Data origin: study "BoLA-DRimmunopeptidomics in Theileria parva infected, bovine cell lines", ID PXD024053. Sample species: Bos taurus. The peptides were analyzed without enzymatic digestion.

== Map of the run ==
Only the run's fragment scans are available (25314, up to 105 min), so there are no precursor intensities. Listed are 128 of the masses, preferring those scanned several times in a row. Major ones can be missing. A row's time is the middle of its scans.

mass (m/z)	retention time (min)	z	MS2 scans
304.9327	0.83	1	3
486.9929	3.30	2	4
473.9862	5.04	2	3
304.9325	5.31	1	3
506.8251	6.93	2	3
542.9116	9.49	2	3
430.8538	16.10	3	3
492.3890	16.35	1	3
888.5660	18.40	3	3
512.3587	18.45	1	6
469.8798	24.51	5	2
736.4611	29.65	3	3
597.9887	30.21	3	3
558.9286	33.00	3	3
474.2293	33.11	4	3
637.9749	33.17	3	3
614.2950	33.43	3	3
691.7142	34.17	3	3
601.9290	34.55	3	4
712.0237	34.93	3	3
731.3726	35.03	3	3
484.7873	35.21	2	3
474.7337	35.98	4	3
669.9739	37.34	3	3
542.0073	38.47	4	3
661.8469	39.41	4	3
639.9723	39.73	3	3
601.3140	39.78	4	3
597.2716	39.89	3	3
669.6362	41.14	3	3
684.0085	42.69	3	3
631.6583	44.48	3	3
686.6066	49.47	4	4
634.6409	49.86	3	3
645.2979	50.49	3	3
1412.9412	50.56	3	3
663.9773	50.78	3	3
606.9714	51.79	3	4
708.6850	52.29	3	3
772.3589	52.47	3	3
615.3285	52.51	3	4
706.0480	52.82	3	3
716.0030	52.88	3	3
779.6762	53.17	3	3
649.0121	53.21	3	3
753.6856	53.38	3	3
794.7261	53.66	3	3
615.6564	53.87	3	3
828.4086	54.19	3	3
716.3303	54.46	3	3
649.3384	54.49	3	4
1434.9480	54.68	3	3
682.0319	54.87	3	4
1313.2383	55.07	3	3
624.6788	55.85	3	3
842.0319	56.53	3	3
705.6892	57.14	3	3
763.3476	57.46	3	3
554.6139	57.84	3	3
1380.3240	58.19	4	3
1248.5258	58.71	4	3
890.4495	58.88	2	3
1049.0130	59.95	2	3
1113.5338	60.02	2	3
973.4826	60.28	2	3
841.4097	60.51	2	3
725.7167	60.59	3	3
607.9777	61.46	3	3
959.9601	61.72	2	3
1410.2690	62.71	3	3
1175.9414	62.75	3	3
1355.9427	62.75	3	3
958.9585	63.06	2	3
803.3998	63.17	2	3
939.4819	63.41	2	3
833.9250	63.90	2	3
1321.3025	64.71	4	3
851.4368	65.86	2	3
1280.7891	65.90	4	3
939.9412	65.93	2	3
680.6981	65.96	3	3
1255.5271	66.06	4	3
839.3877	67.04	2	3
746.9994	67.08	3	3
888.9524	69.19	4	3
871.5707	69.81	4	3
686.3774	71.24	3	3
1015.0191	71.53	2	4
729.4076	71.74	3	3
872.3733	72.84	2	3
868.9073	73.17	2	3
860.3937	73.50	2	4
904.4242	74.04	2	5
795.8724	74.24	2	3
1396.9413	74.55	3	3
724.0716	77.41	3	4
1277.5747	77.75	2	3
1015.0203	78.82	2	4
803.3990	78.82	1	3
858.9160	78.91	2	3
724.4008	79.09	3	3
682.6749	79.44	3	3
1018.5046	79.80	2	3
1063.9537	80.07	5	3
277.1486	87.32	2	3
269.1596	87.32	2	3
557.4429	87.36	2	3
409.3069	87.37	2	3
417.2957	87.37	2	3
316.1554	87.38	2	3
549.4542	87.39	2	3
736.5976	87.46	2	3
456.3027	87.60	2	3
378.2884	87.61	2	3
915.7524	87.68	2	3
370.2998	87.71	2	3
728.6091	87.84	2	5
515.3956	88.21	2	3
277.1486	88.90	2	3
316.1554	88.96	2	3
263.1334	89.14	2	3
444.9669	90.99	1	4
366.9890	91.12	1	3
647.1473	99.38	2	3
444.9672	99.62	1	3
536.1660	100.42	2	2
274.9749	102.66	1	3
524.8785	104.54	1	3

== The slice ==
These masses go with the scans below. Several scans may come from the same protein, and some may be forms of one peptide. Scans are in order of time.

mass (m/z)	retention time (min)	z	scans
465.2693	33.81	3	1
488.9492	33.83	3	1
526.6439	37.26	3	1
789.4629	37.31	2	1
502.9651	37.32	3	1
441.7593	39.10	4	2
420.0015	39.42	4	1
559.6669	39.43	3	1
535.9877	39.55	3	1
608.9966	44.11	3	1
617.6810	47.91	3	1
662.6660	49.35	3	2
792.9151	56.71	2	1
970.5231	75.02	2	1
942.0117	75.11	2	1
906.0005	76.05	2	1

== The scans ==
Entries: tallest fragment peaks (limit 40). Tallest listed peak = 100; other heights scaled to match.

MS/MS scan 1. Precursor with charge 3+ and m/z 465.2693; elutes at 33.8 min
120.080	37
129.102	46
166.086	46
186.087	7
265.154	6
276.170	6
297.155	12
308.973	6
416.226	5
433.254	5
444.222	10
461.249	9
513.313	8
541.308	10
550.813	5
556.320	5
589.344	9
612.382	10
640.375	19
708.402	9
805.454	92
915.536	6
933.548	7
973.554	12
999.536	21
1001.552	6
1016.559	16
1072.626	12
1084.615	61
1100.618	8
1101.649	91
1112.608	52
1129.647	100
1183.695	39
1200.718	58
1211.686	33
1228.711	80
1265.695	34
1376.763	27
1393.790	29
Annotation: 166.086: y1+, 265.154: y2+, 708.402: y6+, 805.454: y7+, 933.548: y8+, 1265.695: y11+, 461.249: b4+, 589.344: b5+, 1016.559: b9+, 1129.647: b10+, 1228.711: b11+, 915.536: y8-H2O+, 297.155: b3-NH3+, 444.222: b4-NH3+, 999.536: b9-NH3+, 1112.608: b10-NH3+, 556.320: b10-H2O++, 1211.686: b11-NH3+, 433.254: a4+, 1101.649: a10+, 1200.718: a11+, 1393.790: prec+, 186.087: internal GQ, 276.170: internal FK, 541.308: internal PSRSI, 640.375: internal PSRSIV, 120.080: F immonium
ID: KGQFKPSRSIVF
Confidence in the match: confident, 99%

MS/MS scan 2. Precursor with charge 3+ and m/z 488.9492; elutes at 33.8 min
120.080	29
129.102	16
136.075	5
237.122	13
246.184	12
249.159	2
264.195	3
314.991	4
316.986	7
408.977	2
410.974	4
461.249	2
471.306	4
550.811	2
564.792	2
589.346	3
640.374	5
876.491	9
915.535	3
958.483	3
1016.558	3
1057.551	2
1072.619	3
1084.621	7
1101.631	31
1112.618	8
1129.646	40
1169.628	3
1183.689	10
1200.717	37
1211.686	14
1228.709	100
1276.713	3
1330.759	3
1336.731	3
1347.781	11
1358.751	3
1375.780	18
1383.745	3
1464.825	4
Relative to scan 1, the neutral mass is about 71.04 Da heavier. Recurring here: scan 1's b4+, b5+, b9+, b10+ and b11+. Moved by the same mass: that scan's y1+ to 237.122 (y2+ here), y7+ to 876.491 (y8+ here), y11+ to 1336.731 (y12+ here).
Annotation: 237.122: y2+, 876.491: y8+, 1336.731: y12+, 461.249: b4+, 589.346: b5+, 1016.558: b9+, 1129.646: b10+, 1228.709: b11+, 1375.780: b12+, 1112.618: b10-NH3+, 1211.686: b11-NH3+, 1358.751: b12-NH3+, 1200.717: a11+, 1347.781: a12+, 1464.825: prec+, 640.374: internal PSRSIV, 120.080: F immonium
ID: KGQFKPSRSIVFA
Confidence in the match: confident, 99%

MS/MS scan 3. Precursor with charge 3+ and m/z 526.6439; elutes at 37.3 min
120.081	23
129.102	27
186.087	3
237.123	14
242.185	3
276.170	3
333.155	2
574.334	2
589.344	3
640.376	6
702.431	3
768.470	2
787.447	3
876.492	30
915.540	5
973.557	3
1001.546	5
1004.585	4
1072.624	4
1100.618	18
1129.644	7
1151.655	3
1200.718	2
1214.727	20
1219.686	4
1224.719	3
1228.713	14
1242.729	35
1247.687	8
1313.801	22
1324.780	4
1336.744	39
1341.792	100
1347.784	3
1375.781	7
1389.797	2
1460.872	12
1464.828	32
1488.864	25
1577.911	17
Relative to scan 2, the neutral mass is about 113.08 Da heavier. The peaks in common include scan 2's y2+, y8+ and y12+. Moved by the same mass: that scan's b4+ to 574.334 (b5+ here), b5+ to 702.431 (b6+ here), b9+ to 1129.644 (b10+ here), b10+ to 1242.729 (b11+ here), b11+ to 1341.792 (b12+ here).
Annotation: 237.123: y2+, 876.492: y8+, 1004.585: y9+, 1151.655: y10+, 1336.744: y12+, 1464.828: y13+, 242.185: b2+, 574.334: b5+, 702.431: b6+, 1129.644: b10+, 1242.729: b11+, 1341.792: b12+, 1488.864: b13+, 1224.719: b11-H2O+, 1324.780: b12-NH3+, 1214.727: a11+, 1313.801: a12+, 1460.872: a13+, 1577.911: prec+, 186.087: internal GQ, 276.170: internal FK, 333.155: internal GQF, 640.376: internal PSRSIV, 120.081: F immonium
ID: LKGQFKPSRSIVFA
Confidence in the match: confident, 99%

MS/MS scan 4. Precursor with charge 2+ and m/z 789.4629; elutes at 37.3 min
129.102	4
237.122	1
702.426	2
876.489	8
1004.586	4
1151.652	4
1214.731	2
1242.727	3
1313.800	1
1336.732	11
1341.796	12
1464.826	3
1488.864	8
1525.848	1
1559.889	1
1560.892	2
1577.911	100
The same neutral mass as scan 3, at another charge and at about the same time. Recurring here: scan 3's b12+, b13+, y2+, y8+, y9+, y10+, y12+ and y13+.
Annotation: 237.122: y2+, 876.489: y8+, 1004.586: y9+, 1151.652: y10+, 1336.732: y12+, 1464.826: y13+, 702.426: b6+, 1242.727: b11+, 1341.796: b12+, 1488.864: b13+, 1214.731: a11+, 1313.800: a12+, 1577.911: prec+
ID: LKGQFKPSRSIVFA
Confidence in the match: confident, 99%

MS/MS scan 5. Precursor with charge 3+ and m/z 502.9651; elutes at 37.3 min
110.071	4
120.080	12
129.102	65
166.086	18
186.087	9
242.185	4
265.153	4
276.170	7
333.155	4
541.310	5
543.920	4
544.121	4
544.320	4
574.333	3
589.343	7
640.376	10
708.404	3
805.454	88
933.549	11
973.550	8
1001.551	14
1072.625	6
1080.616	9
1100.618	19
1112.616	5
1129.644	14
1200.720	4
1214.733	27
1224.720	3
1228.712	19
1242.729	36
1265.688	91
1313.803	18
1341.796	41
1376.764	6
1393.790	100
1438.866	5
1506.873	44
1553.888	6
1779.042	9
Against scan 3, this peptide measures about 71.04 Da lighter. Shared peaks include that scan's b2+, b5+, b10+, b11+ and b12+. Moved by the same mass: that scan's y2+ to 166.086 (y1+ here), y8+ to 805.454 (y7+ here), y9+ to 933.549 (y8+ here), y10+ to 1080.616 (y9+ here), y12+ to 1265.688 (y11+ here).
Annotation: 166.086: y1+, 265.153: y2+, 708.404: y6+, 805.454: y7+, 933.549: y8+, 1080.616: y9+, 1265.688: y11+, 1393.790: y12+, 242.185: b2+, 574.333: b5+, 1129.644: b10+, 1242.729: b11+, 1341.796: b12+, 1376.764: y12-NH3+, 1112.616: b10-NH3+, 1224.720: b11-H2O+, 1214.733: a11+, 1313.803: a12+, 1506.873: prec+, 186.087: internal GQ, 276.170: internal FK, 333.155: internal GQF, 541.310: internal PSRSI, 640.376: internal PSRSIV, 120.080: F immonium
ID: LKGQFKPSRSIVF
Confidence in the match: confident, 99%

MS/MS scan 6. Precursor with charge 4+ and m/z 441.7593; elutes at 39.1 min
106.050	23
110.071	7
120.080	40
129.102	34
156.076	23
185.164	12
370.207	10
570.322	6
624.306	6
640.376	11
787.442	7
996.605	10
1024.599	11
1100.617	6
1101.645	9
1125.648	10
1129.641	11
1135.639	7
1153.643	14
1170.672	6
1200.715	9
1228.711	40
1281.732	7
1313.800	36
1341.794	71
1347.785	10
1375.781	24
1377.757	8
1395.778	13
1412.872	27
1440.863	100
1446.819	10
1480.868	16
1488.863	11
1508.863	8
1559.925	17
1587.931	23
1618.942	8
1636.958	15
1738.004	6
Annotation: 106.050: y1+, 1228.711: b11+, 1341.794: b12+, 1440.863: b13+, 1587.931: b14+, 185.164: a2+, 1200.715: a11+, 1313.800: a12+, 1412.872: a13+, 640.376: internal PSRSIV, 120.080: F immonium
ID: VLKGQFKPSRSIVFAS
Confidence in the match: probable, 90%

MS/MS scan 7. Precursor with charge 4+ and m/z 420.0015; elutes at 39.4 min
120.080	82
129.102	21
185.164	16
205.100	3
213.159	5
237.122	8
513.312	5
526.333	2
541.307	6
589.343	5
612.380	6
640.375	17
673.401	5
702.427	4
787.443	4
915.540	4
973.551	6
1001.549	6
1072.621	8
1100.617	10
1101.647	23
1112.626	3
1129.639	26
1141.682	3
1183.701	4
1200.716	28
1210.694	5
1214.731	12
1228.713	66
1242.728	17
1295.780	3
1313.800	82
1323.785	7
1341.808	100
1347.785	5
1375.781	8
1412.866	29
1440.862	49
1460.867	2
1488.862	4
Against scan 6, the neutral mass is about 87.03 Da lighter. Recurring here: that scan's b11+, b12+ and b13+.
Annotation: 237.122: y2+, 213.159: b2+, 526.333: b5+, 673.401: b6+, 1141.682: b10+, 1228.713: b11+, 1341.808: b12+, 1440.862: b13+, 1210.694: b11-H2O+, 1323.785: b12-H2O+, 185.164: a2+, 1200.716: a11+, 1313.800: a12+, 1412.866: a13+, 541.307: internal PSRSI, 640.375: internal PSRSIV, 120.080: F immonium
ID: VLKGQFKPSRSIVFA
Confidence in the match: confident, 99%

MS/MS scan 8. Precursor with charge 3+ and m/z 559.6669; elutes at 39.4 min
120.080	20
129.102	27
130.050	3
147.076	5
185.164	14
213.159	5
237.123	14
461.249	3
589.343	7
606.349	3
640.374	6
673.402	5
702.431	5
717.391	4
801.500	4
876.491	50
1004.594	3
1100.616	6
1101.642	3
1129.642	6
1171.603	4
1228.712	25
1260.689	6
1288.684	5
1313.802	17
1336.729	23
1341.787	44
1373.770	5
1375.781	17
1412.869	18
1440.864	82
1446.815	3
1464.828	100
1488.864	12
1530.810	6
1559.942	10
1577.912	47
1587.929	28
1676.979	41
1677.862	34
The same neutral mass as scan 7, at another charge and at about the same time. Recurring here: that scan's b2+, b6+, b11+, b12+, b13+ and y2+.
Annotation: 237.123: y2+, 876.491: y8+, 1004.594: y9+, 1336.729: y12+, 1464.828: y13+, 1577.912: y14+, 213.159: b2+, 673.402: b6+, 801.500: b7+, 1228.712: b11+, 1341.787: b12+, 1440.864: b13+, 1587.929: b14+, 1446.815: y13-H2O+, 606.349: b11-NH3++, 185.164: a2+, 1313.802: a12+, 1412.869: a13+, 1559.942: a14+, 1676.979: prec+, 461.249: internal KGQF, 640.374: internal PSRSIV, 120.080: F immonium
ID: VLKGQFKPSRSIVFA
Confidence in the match: confident, 99%

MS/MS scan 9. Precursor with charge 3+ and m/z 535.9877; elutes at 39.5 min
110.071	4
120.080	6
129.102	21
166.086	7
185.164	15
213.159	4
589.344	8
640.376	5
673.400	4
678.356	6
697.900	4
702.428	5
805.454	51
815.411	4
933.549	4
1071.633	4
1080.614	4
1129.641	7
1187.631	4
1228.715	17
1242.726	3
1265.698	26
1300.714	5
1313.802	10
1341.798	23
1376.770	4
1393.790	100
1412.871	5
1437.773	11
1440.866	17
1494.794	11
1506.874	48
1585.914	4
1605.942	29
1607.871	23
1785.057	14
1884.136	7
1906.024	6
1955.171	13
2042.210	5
Against scan 7, the neutral mass is about 71.04 Da lighter. Shared peaks include scan 7's b2+, b6+, b11+, b12+ and b13+. Shifted by that mass: that scan's y2+ to 166.086 (y1+ here).
Annotation: 166.086: y1+, 805.454: y7+, 933.549: y8+, 1080.614: y9+, 1265.698: y11+, 1393.790: y12+, 1506.874: y13+, 213.159: b2+, 673.400: b6+, 1228.715: b11+, 1341.798: b12+, 1440.866: b13+, 1376.770: y12-NH3+, 185.164: a2+, 1313.802: a12+, 1412.871: a13+, 1605.942: prec+, 640.376: internal PSRSIV, 120.080: F immonium
ID: VLKGQFKPSRSIVF
Confidence in the match: confident, 99%
Likely also present: LGHLKIMHDAIGFR/3 at m/z 536.63, with 678.356: y6+, 815.411: y7+, 1187.631: y10+, 1300.714: y11+, 1437.773: y12+, 1494.794: y13+

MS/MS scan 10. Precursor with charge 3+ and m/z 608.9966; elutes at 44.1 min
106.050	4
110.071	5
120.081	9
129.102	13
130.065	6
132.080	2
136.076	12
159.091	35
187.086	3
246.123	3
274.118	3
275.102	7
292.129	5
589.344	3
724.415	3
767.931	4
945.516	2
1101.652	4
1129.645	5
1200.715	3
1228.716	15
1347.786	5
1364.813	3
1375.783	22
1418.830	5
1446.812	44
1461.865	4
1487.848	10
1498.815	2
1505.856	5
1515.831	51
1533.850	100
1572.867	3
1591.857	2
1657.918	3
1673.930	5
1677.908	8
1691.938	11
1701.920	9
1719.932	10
Relative to scan 2, this peptide measures about 360.14 Da heavier. Recurring here: that scan's b5+, b10+, b11+ and b12+.
Annotation: 106.050: y1+, 292.129: y2+, 589.344: b5+, 1129.645: b10+, 1228.716: b11+, 1375.783: b12+, 1446.812: b13+, 1533.850: b14+, 1719.932: b15+, 274.118: y2-H2O+, 1515.831: b14-H2O+, 1701.920: b15-H2O+, 1101.652: a10+, 1200.715: a11+, 1347.786: a12+, 1418.830: a13+, 1505.856: a14+, 1691.938: a15+, 120.081: F immonium, 159.091: W immonium
ID: KGQFKPSRSIVFASWS
Confidence in the match: probable, 90%

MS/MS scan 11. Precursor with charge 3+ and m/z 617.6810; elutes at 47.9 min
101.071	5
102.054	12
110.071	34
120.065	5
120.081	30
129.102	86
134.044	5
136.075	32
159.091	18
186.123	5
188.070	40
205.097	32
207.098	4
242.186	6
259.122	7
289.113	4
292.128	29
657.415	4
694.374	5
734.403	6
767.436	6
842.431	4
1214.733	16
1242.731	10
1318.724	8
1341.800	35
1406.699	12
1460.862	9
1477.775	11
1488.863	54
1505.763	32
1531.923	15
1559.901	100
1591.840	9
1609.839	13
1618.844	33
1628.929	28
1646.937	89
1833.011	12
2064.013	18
Relative to scan 4, this peptide measures about 273.11 Da heavier. Recurring here: that scan's b11+, b12+ and b13+. Moved by the same mass: that scan's y12+ to 1609.839 (y14+ here).
Annotation: 205.097: y1+, 292.128: y2+, 1609.839: y14+, 242.186: b2+, 1242.731: b11+, 1341.800: b12+, 1488.863: b13+, 1559.901: b14+, 1646.937: b15+, 1591.840: y14-H2O+, 1628.929: b15-H2O+, 1214.733: a11+, 1460.862: a13+, 186.123: internal KG, 101.071: Q immonium, 120.081: F immonium, 159.091: W immonium
ID: LKGQFKPSRSIVFASW
Confidence in the match: probable, 90%

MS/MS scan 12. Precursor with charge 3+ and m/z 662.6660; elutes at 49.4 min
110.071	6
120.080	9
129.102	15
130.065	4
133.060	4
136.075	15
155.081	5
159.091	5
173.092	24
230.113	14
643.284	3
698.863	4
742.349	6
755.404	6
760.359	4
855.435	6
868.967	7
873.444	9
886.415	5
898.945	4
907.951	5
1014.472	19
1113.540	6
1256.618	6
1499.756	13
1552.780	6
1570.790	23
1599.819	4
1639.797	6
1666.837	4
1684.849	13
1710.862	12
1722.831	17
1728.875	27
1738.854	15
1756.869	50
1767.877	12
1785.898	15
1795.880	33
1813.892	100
Annotation: 173.092: y2+, 230.113: y3+, 886.415: y8+, 1014.472: y10+, 1113.540: y11+, 760.359: b6+, 873.444: b7+, 1499.756: b13+, 1570.790: b14+, 1756.869: b15+, 1813.892: b16+, 155.081: y2-H2O+, 643.284: b5-H2O+, 742.349: b6-H2O+, 855.435: b7-H2O+, 1552.780: b14-H2O+, 1738.854: b15-H2O+, 1795.880: b16-H2O+, 1728.875: a15+, 1785.898: a16+, 136.075: Y immonium, 159.091: W immonium
ID: EPDRYVIVGAQRDAWGPG
Confidence in the match: probable, 90%

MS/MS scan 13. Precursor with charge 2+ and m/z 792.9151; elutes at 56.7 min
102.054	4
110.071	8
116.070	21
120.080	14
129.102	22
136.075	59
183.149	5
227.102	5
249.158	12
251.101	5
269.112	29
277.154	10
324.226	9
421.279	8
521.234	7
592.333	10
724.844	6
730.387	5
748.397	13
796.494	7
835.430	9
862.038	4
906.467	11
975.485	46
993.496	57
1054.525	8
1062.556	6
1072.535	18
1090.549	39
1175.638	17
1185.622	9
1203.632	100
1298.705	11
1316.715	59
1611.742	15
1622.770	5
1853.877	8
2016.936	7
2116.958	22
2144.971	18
Annotation: 269.112: y2+, 592.333: y5+, 521.234: b5+, 748.397: b7+, 835.430: b8+, 906.467: b9+, 993.496: b10+, 1090.549: b11+, 1203.632: b12+, 1316.715: b13+, 251.101: y2-H2O+, 730.387: b7-H2O+, 975.485: b10-H2O+, 1072.535: b11-H2O+, 1185.622: b12-H2O+, 1298.705: b13-H2O+, 1062.556: a11+, 1175.638: a12+, 249.158: internal LY-CO, 277.154: internal LY, 324.226: internal PLL, 120.080: F immonium, 136.075: Y immonium
ID: GTTNFKVSASPLLYS
Confidence in the match: confident, 99%

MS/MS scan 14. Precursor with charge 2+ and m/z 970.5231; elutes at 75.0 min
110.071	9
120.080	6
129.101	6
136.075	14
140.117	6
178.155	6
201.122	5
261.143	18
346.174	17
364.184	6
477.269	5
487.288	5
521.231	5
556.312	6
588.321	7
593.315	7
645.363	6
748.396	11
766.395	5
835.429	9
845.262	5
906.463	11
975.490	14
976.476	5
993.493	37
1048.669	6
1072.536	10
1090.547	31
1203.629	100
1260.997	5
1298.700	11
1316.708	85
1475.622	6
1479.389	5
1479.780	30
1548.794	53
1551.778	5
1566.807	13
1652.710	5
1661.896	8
Against scan 13, the neutral mass is about 355.22 Da heavier. Recurring here: scan 13's b5+, b7+, b8+, b9+, b10+, b11+, b12+ and b13+.
Annotation: 261.143: y2+, 521.231: b5+, 748.396: b7+, 835.429: b8+, 906.463: b9+, 993.493: b10+, 1090.547: b11+, 1203.629: b12+, 1316.708: b13+, 1479.780: b14+, 1566.807: b15+, 975.490: b10-H2O+, 976.476: b10-NH3+, 1072.536: b11-H2O+, 593.315: b12-H2O++, 1298.700: b13-H2O+, 1548.794: b15-H2O+, 1661.896: b16-H2O+, 201.122: internal SL, 346.174: internal LYS-H2O, 364.184: internal LYS, 477.269: internal LLYS, 487.288: internal PLLY, 120.080: F immonium, 136.075: Y immonium
ID: GTTNFKVSASPLLYSLIE
Confidence in the match: confident, 99%

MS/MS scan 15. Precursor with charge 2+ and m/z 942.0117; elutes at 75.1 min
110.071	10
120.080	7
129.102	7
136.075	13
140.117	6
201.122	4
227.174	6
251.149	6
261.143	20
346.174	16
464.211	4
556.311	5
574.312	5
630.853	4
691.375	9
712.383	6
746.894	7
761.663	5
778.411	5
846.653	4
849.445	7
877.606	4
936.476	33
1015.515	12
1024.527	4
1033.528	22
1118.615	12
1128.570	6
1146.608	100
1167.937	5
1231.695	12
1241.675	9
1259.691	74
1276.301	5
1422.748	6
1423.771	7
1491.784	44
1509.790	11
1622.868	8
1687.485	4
Against scan 14, the neutral mass is about 57.02 Da lighter. The peaks in common include scan 14's y2+. Shifted by that mass: scan 14's b5+ to 464.211 (b4+ here), b7+ to 691.375 (b6+ here), b8+ to 778.411 (b7+ here), b9+ to 849.445 (b8+ here), b10+ to 936.476 (b9+ here).
Annotation: 261.143: y2+, 464.211: b4+, 691.375: b6+, 778.411: b7+, 849.445: b8+, 936.476: b9+, 1033.528: b10+, 1146.608: b11+, 1259.691: b12+, 1422.748: b13+, 1509.790: b14+, 1622.868: b15+, 1015.515: b10-H2O+, 1241.675: b12-H2O+, 1491.784: b14-H2O+, 746.894: b14-NH3++, 1118.615: a11+, 1231.695: a12+, 201.122: internal SL, 227.174: internal LL, 120.080: F immonium, 136.075: Y immonium
ID: TTNFKVSASPLLYSLIE
Confidence in the match: confident, 99%

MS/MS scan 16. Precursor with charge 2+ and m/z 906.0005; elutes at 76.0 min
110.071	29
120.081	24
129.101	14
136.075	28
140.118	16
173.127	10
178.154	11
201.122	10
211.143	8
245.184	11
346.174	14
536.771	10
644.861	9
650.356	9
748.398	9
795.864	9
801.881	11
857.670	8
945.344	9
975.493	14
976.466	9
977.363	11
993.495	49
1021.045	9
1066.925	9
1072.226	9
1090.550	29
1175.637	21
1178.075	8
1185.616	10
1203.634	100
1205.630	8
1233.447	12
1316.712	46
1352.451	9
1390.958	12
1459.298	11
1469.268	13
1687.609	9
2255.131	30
Against scan 14, this peptide measures about 129.05 Da lighter. Shared peaks include scan 14's b7+, b10+, b11+, b12+ and b13+.
Annotation: 245.184: y2+, 748.398: b7+, 993.495: b10+, 1090.550: b11+, 1203.634: b12+, 1316.712: b13+, 975.493: b10-H2O+, 976.466: b10-NH3+, 536.771: b11-H2O++, 1185.616: b12-H2O+, 650.356: b13-NH3++, 1175.637: a12+, 173.127: internal SL-CO, 201.122: internal SL, 211.143: internal PL, 120.081: F immonium, 136.075: Y immonium
ID: GTTNFKVSASPLLYSLI
Confidence in the match: probable, 90%

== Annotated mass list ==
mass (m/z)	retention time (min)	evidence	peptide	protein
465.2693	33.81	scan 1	KGQFKPSRSIVF	TFRC
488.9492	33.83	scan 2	KGQFKPSRSIVFA	TFRC
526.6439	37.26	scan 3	LKGQFKPSRSIVFA	TFRC
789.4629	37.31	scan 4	LKGQFKPSRSIVFA	TFRC
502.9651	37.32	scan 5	LKGQFKPSRSIVF	TFRC
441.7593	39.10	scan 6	VLKGQFKPSRSIVFAS	TFRC
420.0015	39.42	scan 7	VLKGQFKPSRSIVFA	TFRC
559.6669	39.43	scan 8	VLKGQFKPSRSIVFA	TFRC
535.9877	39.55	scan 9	VLKGQFKPSRSIVF	TFRC
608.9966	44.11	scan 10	KGQFKPSRSIVFASWS	TFRC
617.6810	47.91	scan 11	LKGQFKPSRSIVFASW	TFRC
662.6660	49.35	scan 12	EPDRYVIVGAQRDAWGPG	TFRC
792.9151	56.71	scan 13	GTTNFKVSASPLLYS	TFRC
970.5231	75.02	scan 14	GTTNFKVSASPLLYSLIE	TFRC
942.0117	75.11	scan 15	TTNFKVSASPLLYSLIE	TFRC
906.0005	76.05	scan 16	GTTNFKVSASPLLYSLI	TFRC

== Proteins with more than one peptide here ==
- Scans 1, 2, 3, 4, 5, 6, 7, 8, 9, 10, 11, 12, 13, 14, 15 and 16: 14 peptides of Transferrin receptor protein 1 (TFRC, A0AAA9U1C1). These scans cover residues 444-461, 483-500 and 536-553 of its 806 residues.